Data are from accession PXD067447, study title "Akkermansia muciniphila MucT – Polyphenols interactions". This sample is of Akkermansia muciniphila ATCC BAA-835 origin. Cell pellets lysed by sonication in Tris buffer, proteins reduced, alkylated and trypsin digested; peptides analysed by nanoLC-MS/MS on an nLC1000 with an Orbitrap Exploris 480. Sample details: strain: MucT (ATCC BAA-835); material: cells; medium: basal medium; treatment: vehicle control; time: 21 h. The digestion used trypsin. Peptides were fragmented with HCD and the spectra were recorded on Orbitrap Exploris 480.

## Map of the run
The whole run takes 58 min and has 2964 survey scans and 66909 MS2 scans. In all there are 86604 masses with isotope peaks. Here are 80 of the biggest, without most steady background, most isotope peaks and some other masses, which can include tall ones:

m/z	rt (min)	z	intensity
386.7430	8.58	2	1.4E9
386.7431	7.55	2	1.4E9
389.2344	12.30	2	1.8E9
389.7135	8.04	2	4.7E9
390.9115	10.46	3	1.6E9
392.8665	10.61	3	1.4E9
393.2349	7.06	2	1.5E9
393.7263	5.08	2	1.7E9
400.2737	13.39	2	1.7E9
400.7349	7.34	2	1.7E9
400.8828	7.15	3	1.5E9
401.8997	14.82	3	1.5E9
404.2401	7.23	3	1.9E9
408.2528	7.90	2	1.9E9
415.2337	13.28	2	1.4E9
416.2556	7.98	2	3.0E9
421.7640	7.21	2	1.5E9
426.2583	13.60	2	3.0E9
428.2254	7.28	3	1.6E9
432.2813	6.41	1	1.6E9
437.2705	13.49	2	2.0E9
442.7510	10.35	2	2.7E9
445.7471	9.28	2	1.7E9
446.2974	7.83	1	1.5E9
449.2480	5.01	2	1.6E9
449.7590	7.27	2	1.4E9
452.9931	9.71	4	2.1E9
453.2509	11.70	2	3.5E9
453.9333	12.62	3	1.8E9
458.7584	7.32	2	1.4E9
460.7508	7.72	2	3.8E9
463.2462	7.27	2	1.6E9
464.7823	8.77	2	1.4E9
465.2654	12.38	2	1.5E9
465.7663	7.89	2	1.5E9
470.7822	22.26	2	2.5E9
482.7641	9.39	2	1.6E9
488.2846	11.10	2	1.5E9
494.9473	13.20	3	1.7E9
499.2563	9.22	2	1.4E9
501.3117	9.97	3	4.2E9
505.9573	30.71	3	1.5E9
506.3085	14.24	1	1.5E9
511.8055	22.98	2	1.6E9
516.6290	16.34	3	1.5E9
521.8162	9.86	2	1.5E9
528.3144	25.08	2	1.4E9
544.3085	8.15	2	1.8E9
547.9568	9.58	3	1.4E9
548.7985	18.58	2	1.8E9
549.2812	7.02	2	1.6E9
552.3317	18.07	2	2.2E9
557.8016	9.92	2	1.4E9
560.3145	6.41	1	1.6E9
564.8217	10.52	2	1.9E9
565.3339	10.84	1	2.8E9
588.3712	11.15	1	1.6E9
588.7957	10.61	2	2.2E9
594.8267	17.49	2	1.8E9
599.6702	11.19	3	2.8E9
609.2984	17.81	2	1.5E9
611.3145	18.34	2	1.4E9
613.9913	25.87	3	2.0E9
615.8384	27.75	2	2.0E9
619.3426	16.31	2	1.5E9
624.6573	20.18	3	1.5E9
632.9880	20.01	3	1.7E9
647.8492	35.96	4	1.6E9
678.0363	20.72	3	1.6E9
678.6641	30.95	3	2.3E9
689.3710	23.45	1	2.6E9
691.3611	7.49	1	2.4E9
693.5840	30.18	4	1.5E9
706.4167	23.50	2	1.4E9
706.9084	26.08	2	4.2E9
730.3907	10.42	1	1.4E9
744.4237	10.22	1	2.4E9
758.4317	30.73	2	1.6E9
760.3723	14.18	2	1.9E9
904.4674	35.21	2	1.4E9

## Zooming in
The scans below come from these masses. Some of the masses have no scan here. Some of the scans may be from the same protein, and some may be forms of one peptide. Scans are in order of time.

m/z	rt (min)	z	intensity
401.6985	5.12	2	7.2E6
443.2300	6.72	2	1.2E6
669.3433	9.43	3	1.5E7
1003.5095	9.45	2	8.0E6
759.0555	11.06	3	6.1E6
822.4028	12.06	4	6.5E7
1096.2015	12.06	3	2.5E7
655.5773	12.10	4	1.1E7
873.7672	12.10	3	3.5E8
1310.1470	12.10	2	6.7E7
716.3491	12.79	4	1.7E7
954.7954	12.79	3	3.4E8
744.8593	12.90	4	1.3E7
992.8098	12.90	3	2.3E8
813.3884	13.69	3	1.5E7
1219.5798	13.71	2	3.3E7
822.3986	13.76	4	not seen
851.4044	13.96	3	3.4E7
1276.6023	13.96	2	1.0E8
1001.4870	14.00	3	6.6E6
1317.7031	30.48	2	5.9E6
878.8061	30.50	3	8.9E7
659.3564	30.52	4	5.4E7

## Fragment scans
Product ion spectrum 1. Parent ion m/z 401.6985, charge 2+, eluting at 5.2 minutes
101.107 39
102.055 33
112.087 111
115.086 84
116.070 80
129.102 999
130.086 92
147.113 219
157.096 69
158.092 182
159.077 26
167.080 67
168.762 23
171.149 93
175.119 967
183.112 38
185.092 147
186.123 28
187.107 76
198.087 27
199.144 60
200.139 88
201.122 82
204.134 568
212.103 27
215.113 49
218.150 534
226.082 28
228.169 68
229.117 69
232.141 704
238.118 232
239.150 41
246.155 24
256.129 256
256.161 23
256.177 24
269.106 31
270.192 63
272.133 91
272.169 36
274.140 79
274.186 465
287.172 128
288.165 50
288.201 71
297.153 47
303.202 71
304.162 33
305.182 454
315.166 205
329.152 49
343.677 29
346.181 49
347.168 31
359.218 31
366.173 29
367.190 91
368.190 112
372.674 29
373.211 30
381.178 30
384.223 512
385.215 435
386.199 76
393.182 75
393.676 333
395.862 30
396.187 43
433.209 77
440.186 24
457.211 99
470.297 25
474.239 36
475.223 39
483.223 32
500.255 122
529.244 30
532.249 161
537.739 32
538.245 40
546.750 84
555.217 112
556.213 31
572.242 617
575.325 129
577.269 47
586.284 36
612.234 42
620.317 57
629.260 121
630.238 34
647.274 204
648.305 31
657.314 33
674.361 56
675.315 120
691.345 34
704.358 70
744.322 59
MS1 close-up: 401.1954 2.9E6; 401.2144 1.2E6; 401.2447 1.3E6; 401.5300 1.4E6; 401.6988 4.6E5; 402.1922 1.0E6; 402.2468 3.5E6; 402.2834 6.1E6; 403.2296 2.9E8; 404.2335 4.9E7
Identified fragments:
y1+ +R	175.119
y2+ +G	232.141
y3+ +N	346.181
y4+ +Q	474.239
b2+ +RD	272.133
b3+ +G	329.152
b4+ +Q	457.211
y1-NH3+	158.092
y2-NH3+	215.113
y6-NH3+	629.260
b4-NH3+	440.186
precursor-NH3++	393.182
imm R-NH3	112.087
Peptide call: RDGQNGR (prob. 98%)
Protein: Small ribosomal subunit protein uS5 (rpsE, A0A2N8I790)

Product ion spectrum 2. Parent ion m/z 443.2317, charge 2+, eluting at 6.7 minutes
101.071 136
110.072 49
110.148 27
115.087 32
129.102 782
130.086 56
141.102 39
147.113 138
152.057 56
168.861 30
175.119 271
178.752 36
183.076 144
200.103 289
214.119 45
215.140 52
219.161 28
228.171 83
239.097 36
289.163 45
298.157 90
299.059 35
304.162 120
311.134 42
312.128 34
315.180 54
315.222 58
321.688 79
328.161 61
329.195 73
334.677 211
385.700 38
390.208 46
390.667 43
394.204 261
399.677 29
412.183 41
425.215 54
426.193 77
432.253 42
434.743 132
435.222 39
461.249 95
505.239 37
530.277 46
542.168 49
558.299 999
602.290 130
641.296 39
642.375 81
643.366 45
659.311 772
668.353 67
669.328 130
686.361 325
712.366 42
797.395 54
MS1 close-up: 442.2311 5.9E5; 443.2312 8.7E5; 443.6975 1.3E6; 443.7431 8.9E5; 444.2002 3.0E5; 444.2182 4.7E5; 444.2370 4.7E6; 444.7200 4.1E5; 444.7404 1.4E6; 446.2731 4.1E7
Identified fragments:
y1+ +R	175.119
y3+ +GG	289.163
y4+ +T	390.208
y5+ +A	461.249
y6+ +P	558.299
y7+ +Q	686.361
b2+ +AQ	200.103
b3+ +Q	328.161
b4+ +P	425.215
y7-H2O+	668.353
y7-NH3+	669.328
y7-H2O++	334.677
y8-NH3+	797.395
b2-NH3+	183.076
b3-NH3+	311.134
imm Q	101.071
Peptide call: AQQPATGGR (prob. 99%)
Protein: Small ribosomal subunit protein uS5 (rpsE, A0A2N8I790)

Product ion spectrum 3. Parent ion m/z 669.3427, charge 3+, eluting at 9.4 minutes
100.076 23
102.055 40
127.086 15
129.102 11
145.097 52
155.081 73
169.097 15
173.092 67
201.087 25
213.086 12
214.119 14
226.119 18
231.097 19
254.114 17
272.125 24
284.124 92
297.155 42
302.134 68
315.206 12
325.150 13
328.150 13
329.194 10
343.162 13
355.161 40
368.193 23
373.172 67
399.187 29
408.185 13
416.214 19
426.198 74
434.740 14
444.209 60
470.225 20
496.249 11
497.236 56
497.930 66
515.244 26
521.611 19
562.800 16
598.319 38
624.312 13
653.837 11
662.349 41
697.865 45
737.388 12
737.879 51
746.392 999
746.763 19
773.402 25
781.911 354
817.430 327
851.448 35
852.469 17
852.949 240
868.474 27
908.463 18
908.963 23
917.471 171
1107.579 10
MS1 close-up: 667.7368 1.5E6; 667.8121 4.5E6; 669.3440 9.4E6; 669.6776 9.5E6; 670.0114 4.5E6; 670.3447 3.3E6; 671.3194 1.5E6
Identified fragments:
y3+ +GPR	329.194
y9+	868.474
y9++	434.740
y11++ +QQ	562.800
y12++ +A	598.319
y13++ +Q	662.349
y14++ +A	697.865
y15++ +P	746.392
y16++ +A	781.911
y17++ +A	817.430
y18++ +A	852.949
y19++ +E	917.471
b2+ +AT	173.092
b3+ +E	302.134
b4+ +A	373.172
b5+ +A	444.209
b6+ +A	515.244
y9-NH3+	851.448
y13-NH3++	653.837
y15-H2O++	737.388
y15-NH3++	737.879
y16-NH3++	773.402
y19-H2O++	908.463
y19-NH3++	908.963
b2-H2O+	155.081
b3-H2O+	284.124
b4-H2O+	355.161
b5-H2O+	426.198
b6-H2O+	497.236
a2+	145.097
a5+	416.214
int(AP)	169.097
int(EA)	201.087
int(TE-H2O)	213.086
int(AAA)	214.119
int(QP)	226.119
int(TE)	231.097
int(EAA-H2O)	254.114
int(EAA)	272.125
int(PAQ)	297.155
int(EAAA)	343.162
int(APAQ)	368.193
int(PAQAQ)	496.249
int(PAQAQQ)	624.312
imm E	102.055
Peptide call: ATEAAAPAQAQQPATGGRGPR (prob. 99%)
Protein: Small ribosomal subunit protein uS5 (rpsE, A0A2N8I790)

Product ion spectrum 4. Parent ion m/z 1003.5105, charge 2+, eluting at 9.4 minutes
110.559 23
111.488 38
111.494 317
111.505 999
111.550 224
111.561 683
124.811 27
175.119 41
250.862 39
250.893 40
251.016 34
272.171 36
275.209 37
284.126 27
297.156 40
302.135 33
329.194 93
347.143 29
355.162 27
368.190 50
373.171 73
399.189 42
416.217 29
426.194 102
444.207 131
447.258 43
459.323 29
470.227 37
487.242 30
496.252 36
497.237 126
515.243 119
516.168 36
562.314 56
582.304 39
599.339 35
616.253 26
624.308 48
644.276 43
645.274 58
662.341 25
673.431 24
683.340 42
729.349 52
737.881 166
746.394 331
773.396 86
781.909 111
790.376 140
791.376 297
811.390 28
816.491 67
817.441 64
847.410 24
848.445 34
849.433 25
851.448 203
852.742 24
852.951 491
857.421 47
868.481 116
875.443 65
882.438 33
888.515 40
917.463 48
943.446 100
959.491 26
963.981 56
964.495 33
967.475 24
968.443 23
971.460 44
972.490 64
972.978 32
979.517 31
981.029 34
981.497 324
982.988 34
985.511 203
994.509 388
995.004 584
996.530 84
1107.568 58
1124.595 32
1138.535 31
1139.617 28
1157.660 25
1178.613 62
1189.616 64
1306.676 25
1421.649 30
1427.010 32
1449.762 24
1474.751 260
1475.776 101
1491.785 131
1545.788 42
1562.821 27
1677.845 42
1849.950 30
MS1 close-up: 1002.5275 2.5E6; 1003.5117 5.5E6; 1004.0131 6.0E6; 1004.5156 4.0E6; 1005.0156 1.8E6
Same neutral mass as scan 3, at another charge and at about the same time. The peaks in common include scan 3's y3+, y9+, y13++, y15++, y16++, y17++, y18++ and y19++.
Identified fragments:
y1+ +R	175.119
y2+ +P	272.171
y3+ +G	329.194
y6+ +GGR	599.339
y9+ +PAT	868.481
y10+ +Q	996.530
y11+ +Q	1124.595
y13++ +QA	662.341
y15+ +PA	1491.785
y15++	746.394
y16+ +A	1562.821
y16++	781.909
y17++ +A	817.441
y18++ +A	852.951
y19++ +E	917.463
b3+ +ATE	302.135
b4+ +A	373.171
b5+ +A	444.207
b6+ +A	515.243
b8+ +PA	683.340
b9+ +Q	811.390
b10+ +A	882.438
b12+ +QQ	1138.535
b18+	1677.845
y6-NH3+	582.304
y9-NH3+	851.448
y10-NH3+	979.517
y11-NH3+	1107.568
y12-NH3+	1178.613
y13-NH3+	1306.676
y15-NH3+	1474.751
y15-NH3++	737.881
y16-NH3+	1545.788
y16-NH3++	773.396
y20-NH3++	959.491
b3-H2O+	284.126
b4-H2O+	355.162
b5-H2O+	426.194
b6-H2O+	497.237
a5+	416.217
precursor-H2O++	994.509
precursor-NH3++	995.004
int(PAQ)	297.156
int(PAQAQ)	496.252
int(PAQAQQ)	624.308
Peptide call: ATEAAAPAQAQQPATGGRGPR (prob. 99%)
Protein: Small ribosomal subunit protein uS5 (rpsE, A0A2N8I790)

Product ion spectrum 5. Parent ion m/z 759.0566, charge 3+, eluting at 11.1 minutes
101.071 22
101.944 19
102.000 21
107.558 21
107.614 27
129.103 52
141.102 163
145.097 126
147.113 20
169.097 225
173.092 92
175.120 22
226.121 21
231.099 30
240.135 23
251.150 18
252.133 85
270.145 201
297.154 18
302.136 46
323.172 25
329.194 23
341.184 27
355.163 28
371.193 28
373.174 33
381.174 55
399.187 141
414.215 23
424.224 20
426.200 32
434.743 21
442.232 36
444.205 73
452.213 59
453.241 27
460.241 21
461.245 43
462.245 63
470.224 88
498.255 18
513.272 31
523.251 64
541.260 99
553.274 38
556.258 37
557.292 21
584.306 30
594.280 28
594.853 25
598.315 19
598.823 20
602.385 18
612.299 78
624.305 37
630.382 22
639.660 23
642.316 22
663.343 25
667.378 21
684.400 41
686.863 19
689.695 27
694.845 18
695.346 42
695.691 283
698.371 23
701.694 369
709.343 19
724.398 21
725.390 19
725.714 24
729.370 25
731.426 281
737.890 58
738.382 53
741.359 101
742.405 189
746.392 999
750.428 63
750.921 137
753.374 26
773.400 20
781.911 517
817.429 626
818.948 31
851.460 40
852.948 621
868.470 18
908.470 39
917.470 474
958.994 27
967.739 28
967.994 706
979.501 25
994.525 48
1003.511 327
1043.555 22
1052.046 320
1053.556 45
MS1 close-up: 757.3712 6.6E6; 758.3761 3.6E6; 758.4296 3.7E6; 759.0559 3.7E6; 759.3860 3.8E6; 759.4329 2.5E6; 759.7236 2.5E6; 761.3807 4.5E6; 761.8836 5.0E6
Against scan 4, this peptide measures about 269.14 Da heavier. The peaks in common include scan 4's y1+, y3+, y9+, y15++, y16++, y17++, y18++ and y19++. Shifted by that mass: that scan's b4+ to 642.316 (b7+ here).
Identified fragments:
y1+ +R	175.120
y3+ +GP	329.194
y9+	868.470
y9++	434.743
y12++ +AQQ	598.315
y15++ +PAQ	746.392
y16++ +A	781.911
y17++ +A	817.429
y18++ +A	852.948
y19++ +E	917.470
y20++ +T	967.994
y21++ +A	1003.511
y22++ +P	1052.046
y22+++	701.694
b2+ +TA	173.092
b3+ +P	270.145
b4+ +A	341.184
b5+ +T	442.232
b7+ +EA	642.316
y9-NH3+	851.460
y10-NH3+	979.501
y16-NH3++	773.400
y19-H2O++	908.470
y20-H2O++	958.994
b3-H2O+	252.133
b4-H2O+	323.172
b5-H2O+	424.224
b7-H2O+	624.305
a2+	145.097
precursor-NH3+++	753.374
int(AP-CO)	141.102
int(AP)	169.097
int(QP)	226.121
int(TE)	231.099
int(APA)	240.135
int(PAQ)	297.154
int(ATE)	302.136
int(ATEA)	373.174
int(PATE)	399.187
int(PATEA)	470.224
int(PATEAA)	541.260
imm Q	101.071
Peptide call: TAPATEAAAPAQAQQPATGGRGPR (prob. 99%)
Protein: Small ribosomal subunit protein uS5 (rpsE, A0A2N8I790)

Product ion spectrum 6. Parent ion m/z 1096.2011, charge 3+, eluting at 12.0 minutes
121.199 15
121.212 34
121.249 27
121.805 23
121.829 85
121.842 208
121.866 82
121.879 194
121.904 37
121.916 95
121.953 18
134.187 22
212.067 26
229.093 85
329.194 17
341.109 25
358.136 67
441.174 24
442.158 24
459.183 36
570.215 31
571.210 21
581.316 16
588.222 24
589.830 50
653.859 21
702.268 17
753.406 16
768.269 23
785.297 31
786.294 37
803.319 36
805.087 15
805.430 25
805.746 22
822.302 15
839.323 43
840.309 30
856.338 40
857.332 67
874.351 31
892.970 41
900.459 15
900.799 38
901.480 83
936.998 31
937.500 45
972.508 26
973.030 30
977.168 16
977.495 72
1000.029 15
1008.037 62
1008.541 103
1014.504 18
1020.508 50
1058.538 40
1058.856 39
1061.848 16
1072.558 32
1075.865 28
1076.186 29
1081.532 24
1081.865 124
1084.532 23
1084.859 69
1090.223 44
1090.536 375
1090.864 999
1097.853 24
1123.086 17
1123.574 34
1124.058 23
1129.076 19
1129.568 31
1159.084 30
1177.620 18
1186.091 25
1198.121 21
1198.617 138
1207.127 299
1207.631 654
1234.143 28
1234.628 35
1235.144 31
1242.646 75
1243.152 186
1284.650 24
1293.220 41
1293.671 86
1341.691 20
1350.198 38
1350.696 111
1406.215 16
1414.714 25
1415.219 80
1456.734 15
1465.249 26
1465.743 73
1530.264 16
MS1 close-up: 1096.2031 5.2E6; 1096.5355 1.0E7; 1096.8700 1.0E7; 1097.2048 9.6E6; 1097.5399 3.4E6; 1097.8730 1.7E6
Identified fragments:
y3+ +GPR	329.194
y12++	589.830
y13++ +Q	653.859
y15++ +AQ	753.406
y18++ +PAQ	901.480
y19++ +A	936.998
y21++ +AA	1008.037
y22++ +E	1072.558
y23++ +T	1123.086
y25++ +PA	1207.127
y26++ +A	1242.646
y28++ +NT	1350.198
y29++ +E	1414.714
y30++ +T	1465.249
b2+ +NN	229.093
b3+ +E	358.136
b4+ +T	459.183
b5+ +E	588.222
b6+ +N	702.268
b7+ +T	803.319
b8+ +A	874.351
y12-NH3++	581.316
y18-NH3++	892.970
y25-H2O++	1198.121
y25-NH3++	1198.617
y26-NH3++	1234.143
y27-NH3++	1284.650
y30-NH3++	1456.734
b2-NH3+	212.067
b3-NH3+	341.109
b4-H2O+	441.174
b4-NH3+	442.158
b5-H2O+	570.215
b7-NH3+	786.294
b8-H2O+	856.338
b8-NH3+	857.332
precursor-NH3+++	1090.536
y19++ isotope	937.500
y21++ isotope	1008.541
precursor-NH3+++ isotope	1090.864
y25++ isotope	1207.631
y26++ isotope	1243.152
y28++ isotope	1350.696
y29++ isotope	1415.219
y30++ isotope	1465.743
Peptide call: NNETENTAPATEAAAPAQAQQPATGGRGPRGPR (prob. 99%)
Protein: Small ribosomal subunit protein uS5 (rpsE, A0A2N8I790)

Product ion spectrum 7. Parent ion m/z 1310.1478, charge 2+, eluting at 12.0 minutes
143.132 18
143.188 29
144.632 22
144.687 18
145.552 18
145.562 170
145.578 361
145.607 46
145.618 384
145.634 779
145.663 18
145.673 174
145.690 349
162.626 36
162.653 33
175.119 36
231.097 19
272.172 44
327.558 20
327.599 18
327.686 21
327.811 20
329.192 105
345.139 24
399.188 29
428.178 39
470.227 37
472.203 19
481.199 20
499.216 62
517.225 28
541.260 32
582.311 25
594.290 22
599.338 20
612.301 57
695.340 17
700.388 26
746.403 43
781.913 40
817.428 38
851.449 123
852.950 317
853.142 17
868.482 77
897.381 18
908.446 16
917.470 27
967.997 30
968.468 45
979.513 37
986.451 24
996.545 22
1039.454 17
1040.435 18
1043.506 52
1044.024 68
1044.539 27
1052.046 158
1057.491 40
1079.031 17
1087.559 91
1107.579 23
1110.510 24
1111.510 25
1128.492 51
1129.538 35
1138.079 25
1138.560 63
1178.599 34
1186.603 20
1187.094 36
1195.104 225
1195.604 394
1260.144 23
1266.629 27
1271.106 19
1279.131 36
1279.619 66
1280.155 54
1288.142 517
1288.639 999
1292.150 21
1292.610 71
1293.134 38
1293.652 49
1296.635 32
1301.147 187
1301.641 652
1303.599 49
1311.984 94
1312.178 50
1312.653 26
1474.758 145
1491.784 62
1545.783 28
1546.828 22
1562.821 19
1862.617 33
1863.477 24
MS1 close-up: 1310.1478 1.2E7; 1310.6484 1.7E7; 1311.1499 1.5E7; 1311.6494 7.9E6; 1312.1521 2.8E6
Against scan 5, the neutral mass is about 344.13 Da heavier. Shared peaks include scan 5's y9+, y15++, y16++, y17++, y18++, y19++, y20++ and y22++. Moved by the same mass: scan 5's b2+ to 517.225 (b5+ here), b7+ to 986.451 (b10+ here).
Identified fragments:
y1+ +R	175.119
y2+ +P	272.172
y3+ +G	329.192
y6+ +GGR	599.338
y7+ +T	700.388
y9+ +PA	868.482
y10+ +Q	996.545
y15+	1491.784
y15++	746.403
y16+ +A	1562.821
y16++	781.913
y17++ +A	817.428
y18++ +A	852.950
y19++ +E	917.470
y20++ +T	967.997
y22++ +PA	1052.046
y23++ +A	1087.559
y24++ +T	1138.079
y25++ +N	1195.104
b2+ +TE	231.097
b3+ +N	345.139
b5+ +TA	517.225
b10+	986.451
b11+ +A	1057.491
y6-NH3+	582.311
y9-NH3+	851.449
y10-NH3+	979.513
y11-NH3+	1107.579
y12-NH3+	1178.599
y15-NH3+	1474.758
y16-NH3+	1545.783
y22-NH3++	1043.506
y23-NH3++	1079.031
y25-NH3++	1186.603
b4-H2O+	428.178
b5-H2O+	499.216
b9-H2O+	897.381
b11-H2O+	1039.454
b11-NH3+	1040.435
b12-H2O+	1110.510
b12-NH3+	1111.510
precursor-H2O++	1301.147
precursor-NH3++	1301.641
int(PATE)	399.188
int(PATEA)	470.227
int(PATEAA)	541.260
y25++ isotope	1195.604
Peptide call: TENTAPATEAAAPAQAQQPATGGRGPR (prob. 99%)
Protein: Small ribosomal subunit protein uS5 (rpsE, A0A2N8I790)

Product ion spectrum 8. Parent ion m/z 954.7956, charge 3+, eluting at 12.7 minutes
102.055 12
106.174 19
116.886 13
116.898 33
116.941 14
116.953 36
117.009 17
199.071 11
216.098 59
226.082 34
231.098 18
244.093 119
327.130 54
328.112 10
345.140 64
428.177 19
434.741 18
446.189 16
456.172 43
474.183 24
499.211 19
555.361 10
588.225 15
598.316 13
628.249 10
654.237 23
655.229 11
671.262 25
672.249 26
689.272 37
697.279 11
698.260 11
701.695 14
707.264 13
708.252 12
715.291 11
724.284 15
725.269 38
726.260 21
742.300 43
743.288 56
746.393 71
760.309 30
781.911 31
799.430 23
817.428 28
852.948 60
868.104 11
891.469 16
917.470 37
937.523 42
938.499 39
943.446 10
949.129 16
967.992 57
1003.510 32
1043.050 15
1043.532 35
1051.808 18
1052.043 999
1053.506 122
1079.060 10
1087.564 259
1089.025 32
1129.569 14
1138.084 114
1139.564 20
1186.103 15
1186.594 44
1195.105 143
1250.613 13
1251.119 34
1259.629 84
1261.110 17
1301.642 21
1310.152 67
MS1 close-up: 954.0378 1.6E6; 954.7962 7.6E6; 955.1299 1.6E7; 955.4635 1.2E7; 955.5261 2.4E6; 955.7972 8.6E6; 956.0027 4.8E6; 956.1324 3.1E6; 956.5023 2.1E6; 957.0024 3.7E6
Compared with scan 7, this peptide measures about 243.08 Da heavier. The peaks in common include that scan's y17++, y18++, y19++, y20++, y22++, y23++, y24++ and y25++. Moved by the same mass: scan 7's b2+ to 474.183 (b4+ here), b3+ to 588.225 (b5+ here), b5+ to 760.309 (b7+ here).
Identified fragments:
y9++	434.741
y12++ +AQQ	598.316
y15++ +PAQ	746.393
y16++ +A	781.911
y17++ +A	817.428
y18++ +A	852.948
y19++ +E	917.470
y20++ +T	967.992
y21++ +A	1003.510
y22++ +P	1052.043
y23++ +A	1087.564
y24++ +T	1138.084
y25++ +N	1195.105
y26++ +E	1259.629
y27++ +T	1310.152
b2+ +NE	244.093
b3+ +T	345.140
b4+ +E	474.183
b5+ +N	588.225
b6+ +T	689.272
b7+ +A	760.309
y22-NH3++	1043.532
y24-NH3++	1129.569
y25-H2O++	1186.103
y25-NH3++	1186.594
y26-H2O++	1250.613
y26-NH3++	1251.119
y27-NH3++	1301.642
b2-H2O+	226.082
b3-H2O+	327.130
b3-NH3+	328.112
b4-H2O+	456.172
b6-H2O+	671.262
b6-NH3+	672.249
b7-H2O+	742.300
b7-NH3+	743.288
a2+	216.098
a4+	446.189
precursor-NH3+++	949.129
int(ET)	231.098
imm E	102.055
Peptide call: NETENTAPATEAAAPAQAQQPATGGRGPR (prob. 99%)
Protein: Small ribosomal subunit protein uS5 (rpsE, A0A2N8I790)

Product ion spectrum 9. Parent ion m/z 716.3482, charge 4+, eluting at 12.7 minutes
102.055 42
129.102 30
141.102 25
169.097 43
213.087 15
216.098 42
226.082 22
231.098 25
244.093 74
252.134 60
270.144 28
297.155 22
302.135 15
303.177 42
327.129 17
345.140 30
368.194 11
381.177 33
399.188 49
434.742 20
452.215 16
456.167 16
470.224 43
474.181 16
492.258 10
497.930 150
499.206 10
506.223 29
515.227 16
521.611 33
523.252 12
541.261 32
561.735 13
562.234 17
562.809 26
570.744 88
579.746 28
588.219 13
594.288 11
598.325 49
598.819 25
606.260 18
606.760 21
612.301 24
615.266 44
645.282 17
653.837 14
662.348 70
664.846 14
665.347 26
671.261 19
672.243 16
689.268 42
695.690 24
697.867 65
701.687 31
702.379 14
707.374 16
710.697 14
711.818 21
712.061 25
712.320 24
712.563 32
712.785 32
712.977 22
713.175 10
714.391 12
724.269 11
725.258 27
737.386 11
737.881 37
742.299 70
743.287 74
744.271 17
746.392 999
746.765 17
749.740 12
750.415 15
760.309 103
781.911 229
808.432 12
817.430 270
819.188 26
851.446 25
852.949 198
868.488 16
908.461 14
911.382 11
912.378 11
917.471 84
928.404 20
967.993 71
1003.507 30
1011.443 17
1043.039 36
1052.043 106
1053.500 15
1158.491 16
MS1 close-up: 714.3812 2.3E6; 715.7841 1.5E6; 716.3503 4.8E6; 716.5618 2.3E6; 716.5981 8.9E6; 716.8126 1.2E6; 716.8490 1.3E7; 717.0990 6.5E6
Same neutral mass as scan 8, at another charge and at about the same time. Recurring here: that scan's y15++, y16++, y17++, y18++, y19++, y20++, y21++ and y22++.
Identified fragments:
y9+	868.488
y9++	434.742
y11++ +QQ	562.809
y12++ +A	598.325
y13++ +Q	662.348
y14++ +A	697.867
y15++ +P	746.392
y15+++	497.930
y16++ +A	781.911
y16+++	521.611
y17++ +A	817.430
y18++ +A	852.949
y19++ +E	917.471
y20++ +T	967.993
y21++ +A	1003.507
y22++ +P	1052.043
y22+++	701.687
b2+ +NE	244.093
b3+ +T	345.140
b4+ +E	474.181
b5+ +N	588.219
b6+ +T	689.268
b7+ +A	760.309
b9+ +PA	928.404
b11+ +TE	1158.491
y9-NH3+	851.446
y13-NH3++	653.837
y15-H2O++	737.386
y15-NH3++	737.881
y17-H2O++	808.432
y19-H2O++	908.461
y22-H2O++	1043.039
b2-H2O+	226.082
b3-H2O+	327.129
b4-H2O+	456.167
b6-H2O+	671.261
b6-NH3+	672.243
b7-H2O+	742.299
b7-NH3+	743.287
b9-NH3+	911.382
b10-H2O+	1011.443
a2+	216.098
int(AP-CO)	141.102
int(AP)	169.097
int(ET-H2O)	213.087
int(ET)	231.098
int(TAP-H2O)	252.134
int(TAP)	270.144
int(PAQ)	297.155
int(ATE)	302.135
int(APAQ)	368.194
int(PATE)	399.188
int(PATEA)	470.224
int(PATEAA)	541.261
imm E	102.055
b9-NH3+ isotope	912.378
Peptide call: NETENTAPATEAAAPAQAQQPATGGRGPR (prob. 99%)
Protein: Small ribosomal subunit protein uS5 (rpsE, A0A2N8I790)

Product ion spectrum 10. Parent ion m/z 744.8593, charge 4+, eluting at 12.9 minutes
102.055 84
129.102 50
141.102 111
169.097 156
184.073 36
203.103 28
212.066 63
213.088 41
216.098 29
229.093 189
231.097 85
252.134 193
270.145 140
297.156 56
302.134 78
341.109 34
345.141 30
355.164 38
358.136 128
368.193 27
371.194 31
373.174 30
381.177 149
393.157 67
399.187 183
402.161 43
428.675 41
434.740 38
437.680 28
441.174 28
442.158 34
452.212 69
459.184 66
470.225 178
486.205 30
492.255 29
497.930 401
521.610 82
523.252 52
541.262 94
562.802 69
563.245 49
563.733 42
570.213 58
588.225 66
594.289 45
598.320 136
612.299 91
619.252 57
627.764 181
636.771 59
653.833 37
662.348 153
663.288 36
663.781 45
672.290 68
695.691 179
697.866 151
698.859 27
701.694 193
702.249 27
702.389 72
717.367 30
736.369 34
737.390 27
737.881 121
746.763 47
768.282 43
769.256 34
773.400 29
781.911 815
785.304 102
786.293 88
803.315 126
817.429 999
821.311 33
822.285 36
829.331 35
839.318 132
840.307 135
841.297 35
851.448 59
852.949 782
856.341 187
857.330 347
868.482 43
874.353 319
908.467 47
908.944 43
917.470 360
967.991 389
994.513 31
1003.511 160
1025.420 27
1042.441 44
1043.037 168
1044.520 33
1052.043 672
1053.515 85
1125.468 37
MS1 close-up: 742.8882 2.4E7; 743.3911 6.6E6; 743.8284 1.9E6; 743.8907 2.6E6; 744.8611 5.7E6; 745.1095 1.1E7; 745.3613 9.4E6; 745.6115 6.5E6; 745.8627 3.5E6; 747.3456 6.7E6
Compared with scan 8, the neutral mass is about 114.04 Da heavier. Recurring here: scan 8's y12++, y16++, y17++, y18++, y19++, y20++, y21++ and y22++. Shifted by that mass: scan 8's b2+ to 358.136 (b3+ here), b3+ to 459.184 (b4+ here), b4+ to 588.225 (b5+ here), b6+ to 803.315 (b7+ here), b7+ to 874.353 (b8+ here).
Identified fragments:
y9+	868.482
y9++	434.740
y11++ +QQ	562.802
y12++ +A	598.320
y13++ +Q	662.348
y14++ +A	697.866
y15+++ +P	497.930
y16++ +A	781.911
y16+++	521.610
y17++ +A	817.429
y18++ +A	852.949
y19++ +E	917.470
y20++ +T	967.991
y21++ +A	1003.511
y22++ +P	1052.043
y22+++	701.694
b2+ +NN	229.093
b3+ +E	358.136
b4+ +T	459.184
b5+ +E	588.225
b7+ +NT	803.315
b8+ +A	874.353
b10+ +PA	1042.441
y9-NH3+	851.448
y13-NH3++	653.833
y15-H2O++	737.390
y15-NH3++	737.881
y16-NH3++	773.400
y19-H2O++	908.467
y21-H2O++	994.513
y22-H2O++	1043.037
b2-NH3+	212.066
b3-NH3+	341.109
b4-H2O+	441.174
b4-NH3+	442.158
b5-H2O+	570.213
b7-H2O+	785.304
b7-NH3+	786.293
b8-H2O+	856.341
b8-NH3+	857.330
b10-NH3+	1025.420
int(AP-CO)	141.102
int(AP)	169.097
int(ET-CO)	203.103
int(ET-H2O)	213.088
int(NT)	216.098
int(ET)	231.097
int(TAP-H2O)	252.134
int(TAP)	270.145
int(PAQ)	297.156
int(ATE)	302.134
int(NET)	345.141
int(APAQ)	368.193
int(ATEA)	373.174
int(PATE)	399.187
int(PATEA)	470.225
int(PATEAA)	541.262
imm E	102.055
Peptide call: NNETENTAPATEAAAPAQAQQPATGGRGPR (prob. 99%)
Protein: Small ribosomal subunit protein uS5 (rpsE, A0A2N8I790)

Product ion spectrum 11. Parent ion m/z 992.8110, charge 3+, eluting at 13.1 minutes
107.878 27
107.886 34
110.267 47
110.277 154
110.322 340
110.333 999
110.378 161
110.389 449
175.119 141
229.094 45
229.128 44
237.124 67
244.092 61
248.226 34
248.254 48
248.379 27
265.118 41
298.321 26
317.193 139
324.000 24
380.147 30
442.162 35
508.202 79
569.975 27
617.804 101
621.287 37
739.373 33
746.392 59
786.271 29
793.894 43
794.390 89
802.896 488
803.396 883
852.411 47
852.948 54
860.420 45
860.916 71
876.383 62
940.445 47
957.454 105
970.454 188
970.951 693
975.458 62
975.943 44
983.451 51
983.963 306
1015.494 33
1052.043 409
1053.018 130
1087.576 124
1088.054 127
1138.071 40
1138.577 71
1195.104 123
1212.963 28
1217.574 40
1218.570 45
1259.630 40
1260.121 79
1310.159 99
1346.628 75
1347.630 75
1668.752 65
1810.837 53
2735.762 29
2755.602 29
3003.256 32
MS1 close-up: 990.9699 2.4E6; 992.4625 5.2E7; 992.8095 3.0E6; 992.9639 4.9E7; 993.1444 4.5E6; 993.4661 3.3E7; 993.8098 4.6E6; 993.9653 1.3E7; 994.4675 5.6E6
The same neutral mass as scan 10, in a different charge state and at about the same time. Shared peaks include that scan's b2+, y18++ and y22++.
Identified fragments:
y1+ +R	175.119
y15++	746.392
y18++ +AAA	852.948
y22++	1052.043
y23++ +A	1087.576
y24++ +T	1138.071
y25++ +N	1195.104
y26++ +E	1259.630
y27++ +T	1310.159
b2+ +NN	229.094
b4-NH3+	442.162
y24++ isotope	1138.577
y26++ isotope	1260.121
Peptide call: NNETENTAPATEAAAPAQAQQPATGGRGPR (prob. 90%)
Protein: Small ribosomal subunit protein uS5 (rpsE, A0A2N8I790)

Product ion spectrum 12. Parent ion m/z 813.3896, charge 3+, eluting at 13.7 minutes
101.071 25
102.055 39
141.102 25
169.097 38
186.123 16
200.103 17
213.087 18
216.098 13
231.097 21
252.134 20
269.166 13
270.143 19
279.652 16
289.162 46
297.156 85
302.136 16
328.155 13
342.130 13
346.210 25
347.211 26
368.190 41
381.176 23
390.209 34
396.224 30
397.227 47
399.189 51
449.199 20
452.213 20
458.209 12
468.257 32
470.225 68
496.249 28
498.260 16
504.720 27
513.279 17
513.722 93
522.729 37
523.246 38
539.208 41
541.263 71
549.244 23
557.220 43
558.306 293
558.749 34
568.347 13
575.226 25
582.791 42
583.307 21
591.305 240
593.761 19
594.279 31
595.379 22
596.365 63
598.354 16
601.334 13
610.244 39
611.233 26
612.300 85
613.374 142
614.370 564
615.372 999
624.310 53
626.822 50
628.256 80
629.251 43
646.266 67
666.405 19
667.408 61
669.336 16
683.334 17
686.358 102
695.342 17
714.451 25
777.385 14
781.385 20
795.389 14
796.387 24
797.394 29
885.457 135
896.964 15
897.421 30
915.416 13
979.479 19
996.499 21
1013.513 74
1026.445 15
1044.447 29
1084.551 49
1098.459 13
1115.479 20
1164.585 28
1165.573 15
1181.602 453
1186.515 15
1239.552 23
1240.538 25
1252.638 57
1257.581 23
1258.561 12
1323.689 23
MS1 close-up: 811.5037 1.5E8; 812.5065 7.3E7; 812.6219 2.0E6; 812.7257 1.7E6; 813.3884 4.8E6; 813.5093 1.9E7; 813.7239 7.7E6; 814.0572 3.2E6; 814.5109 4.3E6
Relative to scan 2, this peptide measures about 1552.70 Da heavier. Shared peaks include that scan's y3+, y4+, y6+ and y7+.
Identified fragments:
y3+ +GGR	289.162
y4+ +T	390.209
y6+ +PA	558.306
y6++	279.652
y7+ +Q	686.358
y9+ +AQ	885.457
y10+ +Q	1013.513
y11+ +A	1084.551
y12+ +P	1181.602
y12++	591.305
y13+ +A	1252.638
y13++	626.822
y14+ +A	1323.689
b2+ +ET	231.097
b5+ +ENT	575.226
b6+ +A	646.266
b9+ +PAT	915.416
b10+ +E	1044.447
b11+ +A	1115.479
b12+ +A	1186.515
y7-NH3+	669.336
y8-NH3+	797.394
y10-NH3+	996.499
y10-H2O++	498.260
y12-NH3+	1164.585
y12-NH3++	582.791
b2-H2O+	213.087
b3-H2O+	342.130
b5-H2O+	557.220
b6-H2O+	628.256
b6-NH3+	629.251
b10-H2O+	1026.445
b11-NH3+	1098.459
b13-H2O+	1239.552
b13-NH3+	1240.538
a1+	102.055
int(AP-CO)	141.102
int(AP)	169.097
int(AQ)	200.103
int(NT)	216.098
int(TAP-H2O)	252.134
int(TAP)	270.143
int(PAQ)	297.156
int(ATE)	302.136
int(APAQ)	368.190
int(PATE)	399.189
int(PATEA)	470.225
int(PAQAQ)	496.249
int(PATEAA)	541.263
int(PAQAQQ)	624.310
imm Q	101.071
Peptide call: ETENTAPATEAAAPAQAQQPATGGR (prob. 99%)
Protein: Small ribosomal subunit protein uS5 (rpsE, A0A2N8I790)

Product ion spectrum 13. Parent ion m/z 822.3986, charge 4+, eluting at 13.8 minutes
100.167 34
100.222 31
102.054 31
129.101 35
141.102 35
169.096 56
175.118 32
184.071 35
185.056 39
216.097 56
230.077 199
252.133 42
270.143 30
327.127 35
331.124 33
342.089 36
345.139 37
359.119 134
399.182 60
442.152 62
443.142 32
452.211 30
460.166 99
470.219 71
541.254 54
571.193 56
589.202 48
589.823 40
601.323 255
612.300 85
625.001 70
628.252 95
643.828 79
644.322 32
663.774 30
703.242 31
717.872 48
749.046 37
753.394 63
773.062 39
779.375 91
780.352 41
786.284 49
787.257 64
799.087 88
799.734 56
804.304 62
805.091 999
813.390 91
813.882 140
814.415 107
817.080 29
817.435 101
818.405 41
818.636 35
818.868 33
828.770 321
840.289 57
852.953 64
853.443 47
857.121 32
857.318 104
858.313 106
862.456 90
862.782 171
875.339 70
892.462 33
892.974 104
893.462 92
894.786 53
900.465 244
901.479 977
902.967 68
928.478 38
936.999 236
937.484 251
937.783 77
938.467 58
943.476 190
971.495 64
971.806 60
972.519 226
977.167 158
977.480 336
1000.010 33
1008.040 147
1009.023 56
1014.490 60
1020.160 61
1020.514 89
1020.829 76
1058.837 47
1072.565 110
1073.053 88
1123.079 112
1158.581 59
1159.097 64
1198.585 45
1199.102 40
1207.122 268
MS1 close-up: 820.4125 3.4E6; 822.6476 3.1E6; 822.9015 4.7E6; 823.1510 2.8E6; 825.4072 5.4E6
Same neutral mass as scan 6, at another charge, but 2 min later. Recurring here: scan 6's y12++, y15++, y18++, y19++, y21++, y22++, y23++ and y25++.
Identified fragments:
y1+ +R	175.118
y12++	589.823
y15++ +AQQ	753.394
y16++ +Q	817.435
y17++ +A	852.953
y18++ +P	901.479
y18+++	601.323
y19++ +A	936.999
y19+++	625.001
y20++ +A	972.519
y21++ +A	1008.040
y22++ +E	1072.565
y23++ +T	1123.079
y23+++	749.046
y24++ +A	1158.581
y25++ +P	1207.122
y25+++	805.091
y26+++ +A	828.770
y27+++ +T	862.456
y28+++ +N	900.465
y29+++ +E	943.476
y30+++ +T	977.167
y31+++ +E	1020.160
y18-H2O++	892.462
y18-NH3++	892.974
y19-NH3++	928.478
b4-NH3+	442.152
b5-NH3+	571.193
b7-NH3+	786.284
b8-NH3+	857.318
int(AP-CO)	141.102
int(AP)	169.096
int(NT)	216.097
int(TAP-H2O)	252.133
int(TAP)	270.143
int(NET-H2O)	327.127
int(NET)	345.139
imm E	102.054
Peptide call: NNETENTAPATEAAAPAQAQQPATGGRGPRGPR (prob. 90%)
Protein: Small ribosomal subunit protein uS5 (rpsE, A0A2N8I790)

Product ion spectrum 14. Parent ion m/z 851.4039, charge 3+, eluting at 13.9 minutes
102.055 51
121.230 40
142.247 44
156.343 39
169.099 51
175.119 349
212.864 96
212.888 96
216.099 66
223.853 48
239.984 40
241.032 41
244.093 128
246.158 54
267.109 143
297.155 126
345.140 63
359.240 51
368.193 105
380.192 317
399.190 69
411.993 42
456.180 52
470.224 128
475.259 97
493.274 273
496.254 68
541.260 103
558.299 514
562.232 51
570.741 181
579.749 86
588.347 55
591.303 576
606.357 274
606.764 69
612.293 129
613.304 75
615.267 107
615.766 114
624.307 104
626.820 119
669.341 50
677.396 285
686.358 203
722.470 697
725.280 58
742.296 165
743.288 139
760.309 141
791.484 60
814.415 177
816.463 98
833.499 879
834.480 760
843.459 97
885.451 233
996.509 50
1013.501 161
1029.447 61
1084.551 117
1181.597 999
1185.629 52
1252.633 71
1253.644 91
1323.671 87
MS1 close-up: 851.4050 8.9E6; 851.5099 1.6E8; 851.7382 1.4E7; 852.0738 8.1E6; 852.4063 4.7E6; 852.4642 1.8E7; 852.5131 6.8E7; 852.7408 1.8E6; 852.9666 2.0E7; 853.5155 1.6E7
Relative to scan 12, the neutral mass is about 114.04 Da heavier. Shared peaks include scan 12's y9+, y10+, y11+, y12+, y12++, y13+, y13++ and y14+. Moved by the same mass: scan 12's b2+ to 345.140 (b3+ here), b6+ to 760.309 (b7+ here), b9+ to 1029.447 (b10+ here).
Identified fragments:
y1+ +R	175.119
y6+	558.299
y7+ +Q	686.358
y8+ +Q	814.415
y9+ +A	885.451
y10+ +Q	1013.501
y11+ +A	1084.551
y12+ +P	1181.597
y12++	591.303
y13+ +A	1252.633
y13++	626.820
y14+ +A	1323.671
b2+ +NE	244.093
b3+ +T	345.140
b7+	760.309
b10+ +PAT	1029.447
b7-H2O+	742.296
b7-NH3+	743.288
a2+	216.099
int(AP)	169.099
int(PAQ)	297.155
int(APAQ)	368.193
int(PATEA)	470.224
int(PATEAA)	541.260
int(PAQAQQ)	624.307
imm E	102.055
y13+ isotope	1253.644
Peptide call: NETENTAPATEAAAPAQAQQPATGGR (prob. 99%)
Protein: Small ribosomal subunit protein uS5 (rpsE, A0A2N8I790)

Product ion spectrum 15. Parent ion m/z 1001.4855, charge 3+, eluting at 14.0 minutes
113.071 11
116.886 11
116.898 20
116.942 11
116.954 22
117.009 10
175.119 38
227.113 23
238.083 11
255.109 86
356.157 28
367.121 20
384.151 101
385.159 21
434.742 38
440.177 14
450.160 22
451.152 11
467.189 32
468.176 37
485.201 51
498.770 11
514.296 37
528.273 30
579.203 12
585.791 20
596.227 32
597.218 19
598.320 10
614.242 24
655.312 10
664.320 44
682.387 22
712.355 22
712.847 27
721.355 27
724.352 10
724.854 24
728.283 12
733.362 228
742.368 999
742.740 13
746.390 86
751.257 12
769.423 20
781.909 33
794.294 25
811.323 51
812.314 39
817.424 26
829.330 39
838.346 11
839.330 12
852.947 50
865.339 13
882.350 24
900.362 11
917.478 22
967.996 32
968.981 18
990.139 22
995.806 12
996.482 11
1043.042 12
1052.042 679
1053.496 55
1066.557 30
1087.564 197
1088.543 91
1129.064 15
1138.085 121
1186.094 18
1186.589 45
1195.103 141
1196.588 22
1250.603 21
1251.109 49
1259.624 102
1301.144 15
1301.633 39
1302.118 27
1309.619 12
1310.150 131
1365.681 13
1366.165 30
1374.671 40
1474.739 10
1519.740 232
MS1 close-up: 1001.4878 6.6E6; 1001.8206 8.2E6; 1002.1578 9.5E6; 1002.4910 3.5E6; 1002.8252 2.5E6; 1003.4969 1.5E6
Against scan 11, this peptide measures about 26.02 Da heavier. Recurring here: scan 11's y15++, y18++, y22++, y23++, y24++, y25++, y26++ and y27++.
Identified fragments:
y1+ +R	175.119
y9++	434.742
y10++ +Q	498.770
y12++ +AQ	598.320
y15++ +PAQ	746.390
y16++ +A	781.909
y17++ +A	817.424
y18++ +A	852.947
y19++ +E	917.478
y20++ +T	967.996
y22++ +PA	1052.042
y23++ +A	1087.564
y24++ +T	1138.085
y25++ +N	1195.103
y26++ +E	1259.624
y27++ +T	1310.150
y28++ +E	1374.671
b2+ +[Delta:H(2)C(2)]-NN	255.109
b3+ +E	384.151
b4+ +T	485.201
b5+ +E	614.242
b6+ +N	728.283
b7+ +T	829.330
b8+ +A	900.362
y15-NH3+	1474.739
y22-H2O++	1043.042
y24-H2O++	1129.064
y25-H2O++	1186.094
y25-NH3++	1186.589
y26-H2O++	1250.603
y26-NH3++	1251.109
y27-H2O++	1301.144
y27-NH3++	1301.633
y28-H2O++	1365.681
y28-NH3++	1366.165
b2-NH3+	238.083
b3-NH3+	367.121
b4-H2O+	467.189
b4-NH3+	468.176
b5-H2O+	596.227
b5-NH3+	597.218
b7-H2O+	811.323
b7-NH3+	812.314
b8-H2O+	882.350
a1+	113.071
a2+	227.113
a3+	356.157
precursor-NH3+++	995.806
Peptide call: [Delta:H(2)C(2)]-NNETENTAPATEAAAPAQAQQPATGGRGPR (prob. 85%); alternatively something unlisted (prob. 15%)
Protein: Small ribosomal subunit protein uS5 (rpsE, A0A2N8I790)

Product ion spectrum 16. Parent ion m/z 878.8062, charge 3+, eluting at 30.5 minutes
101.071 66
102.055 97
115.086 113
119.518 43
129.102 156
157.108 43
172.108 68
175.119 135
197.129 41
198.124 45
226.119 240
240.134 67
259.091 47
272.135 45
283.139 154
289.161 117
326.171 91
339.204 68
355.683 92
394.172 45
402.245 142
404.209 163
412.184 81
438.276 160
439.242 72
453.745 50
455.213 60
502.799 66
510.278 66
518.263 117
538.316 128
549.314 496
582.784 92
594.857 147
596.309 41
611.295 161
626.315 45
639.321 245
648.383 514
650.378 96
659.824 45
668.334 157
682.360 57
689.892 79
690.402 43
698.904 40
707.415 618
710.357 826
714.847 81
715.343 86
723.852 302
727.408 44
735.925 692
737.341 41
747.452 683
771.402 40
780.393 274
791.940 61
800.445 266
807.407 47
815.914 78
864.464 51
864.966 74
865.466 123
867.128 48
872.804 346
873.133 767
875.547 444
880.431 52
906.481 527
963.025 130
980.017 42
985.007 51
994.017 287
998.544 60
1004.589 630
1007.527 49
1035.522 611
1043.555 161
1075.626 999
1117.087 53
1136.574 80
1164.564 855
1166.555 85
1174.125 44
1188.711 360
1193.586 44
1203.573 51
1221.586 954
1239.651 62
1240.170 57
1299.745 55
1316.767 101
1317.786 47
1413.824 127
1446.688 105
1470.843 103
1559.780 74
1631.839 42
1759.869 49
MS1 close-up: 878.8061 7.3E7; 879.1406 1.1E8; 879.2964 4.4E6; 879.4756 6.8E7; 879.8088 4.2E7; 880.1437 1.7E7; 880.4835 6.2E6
Identified fragments:
y1+ +R	175.119
y2+ +N	289.161
y3+ +I	402.245
y4+ +F	549.314
y5+ +V	648.383
y6+ +V	747.452
y7+ +K	875.547
y7++	438.276
y8+ +E	1004.589
y8++	502.799
y9+ +A	1075.626
y9++	538.316
y10+ +L	1188.711
y10++	594.857
y11+ +Q	1316.767
y12+ +P	1413.824
y12++	707.415
y13+ +G	1470.843
y13++	735.925
y14++ +E	800.445
y15++ +E	864.966
y17++ +PV	963.025
y18++ +A	998.544
y23++	1239.651
b4+	439.242
b5+ +A	510.278
b6+ +E	639.321
b7+ +A	710.357
b7++	355.683
b8+ +P	807.407
b8++	404.209
b9+ +V	906.481
b9++	453.745
b10+ +E	1035.522
b10++	518.263
b11+ +E	1164.564
b11++	582.784
b12+ +G	1221.586
b12++	611.295
b13++ +P	659.824
b14+ +Q	1446.688
b14++	723.852
b15+ +L	1559.780
b15++	780.393
b16++ +A	815.914
b17+ +E	1759.869
b17++	880.431
b19++ +KV	994.017
b20++ +V	1043.555
b21++ +F	1117.087
y1-H2O+	157.108
y2-NH3+	272.135
y11-NH3+	1299.745
y11-NH3++	650.378
y12-NH3++	698.904
y13-NH3++	727.408
y14-NH3++	791.940
b12-H2O+	1203.573
b14-H2O++	714.847
b14-NH3++	715.343
b19-H2O++	985.007
a7+	682.360
a10+	1007.527
a11+	1136.574
a12+	1193.586
precursor-H2O+++	872.804
precursor-NH3+++	873.133
int(PV)	197.129
int(PQ-CO)	198.124
int(PQ)	226.119
int(EE)	259.091
int(GPQ)	283.139
int(PVE)	326.171
int(PQL)	339.204
int(EGPQ)	412.184
int(PVEE)	455.213
imm Q	101.071
imm E	102.055
y15++ isotope	865.466
Peptide call: RGPQAEAPVEEGPQLAEKVVFINR (prob. 99%)
Protein: Small ribosomal subunit protein uS5 (rpsE, A0A2N8I790)

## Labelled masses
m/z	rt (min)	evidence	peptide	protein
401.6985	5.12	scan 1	RDGQNGR	rpsE
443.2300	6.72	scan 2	AQQPATGGR	rpsE
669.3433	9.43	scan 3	ATEAAAPAQAQQPATGGRGPR	rpsE
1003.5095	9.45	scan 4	ATEAAAPAQAQQPATGGRGPR	rpsE
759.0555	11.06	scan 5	TAPATEAAAPAQAQQPATGGRGPR	rpsE
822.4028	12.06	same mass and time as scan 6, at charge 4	NNETENTAPATEAAAPAQAQQPATGGRGPRGPR	rpsE
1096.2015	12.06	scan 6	NNETENTAPATEAAAPAQAQQPATGGRGPRGPR	rpsE
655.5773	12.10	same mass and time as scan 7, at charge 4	TENTAPATEAAAPAQAQQPATGGRGPR	rpsE
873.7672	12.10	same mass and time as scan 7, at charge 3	TENTAPATEAAAPAQAQQPATGGRGPR	rpsE
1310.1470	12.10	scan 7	TENTAPATEAAAPAQAQQPATGGRGPR	rpsE
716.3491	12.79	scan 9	NETENTAPATEAAAPAQAQQPATGGRGPR	rpsE
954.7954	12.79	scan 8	NETENTAPATEAAAPAQAQQPATGGRGPR	rpsE
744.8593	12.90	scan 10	NNETENTAPATEAAAPAQAQQPATGGRGPR	rpsE
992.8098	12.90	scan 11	NNETENTAPATEAAAPAQAQQPATGGRGPR	rpsE
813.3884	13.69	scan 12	ETENTAPATEAAAPAQAQQPATGGR	rpsE
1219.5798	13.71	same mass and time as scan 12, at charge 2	ETENTAPATEAAAPAQAQQPATGGR	rpsE
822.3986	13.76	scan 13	NNETENTAPATEAAAPAQAQQPATGGRGPRGPR	rpsE
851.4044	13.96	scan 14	NETENTAPATEAAAPAQAQQPATGGR	rpsE
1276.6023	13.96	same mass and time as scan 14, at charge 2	NETENTAPATEAAAPAQAQQPATGGR	rpsE
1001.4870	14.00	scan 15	[Delta:H(2)C(2)]-NNETENTAPATEAAAPAQAQQPATGGRGPR	rpsE
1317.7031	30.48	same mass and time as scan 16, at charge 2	RGPQAEAPVEEGPQLAEKVVFINR	rpsE
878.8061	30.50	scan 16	RGPQAEAPVEEGPQLAEKVVFINR	rpsE
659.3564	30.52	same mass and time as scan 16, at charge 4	RGPQAEAPVEEGPQLAEKVVFINR	rpsE

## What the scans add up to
- Scans 1, 2, 3, 4, 5, 6, 7, 8, 9, 10, 11, 12, 13, 14, 15 and 16: 11 peptides of Small ribosomal subunit protein uS5 (rpsE, A0A2N8I790). These scans cover residues 2-41 and 52-75 of its 220 residues.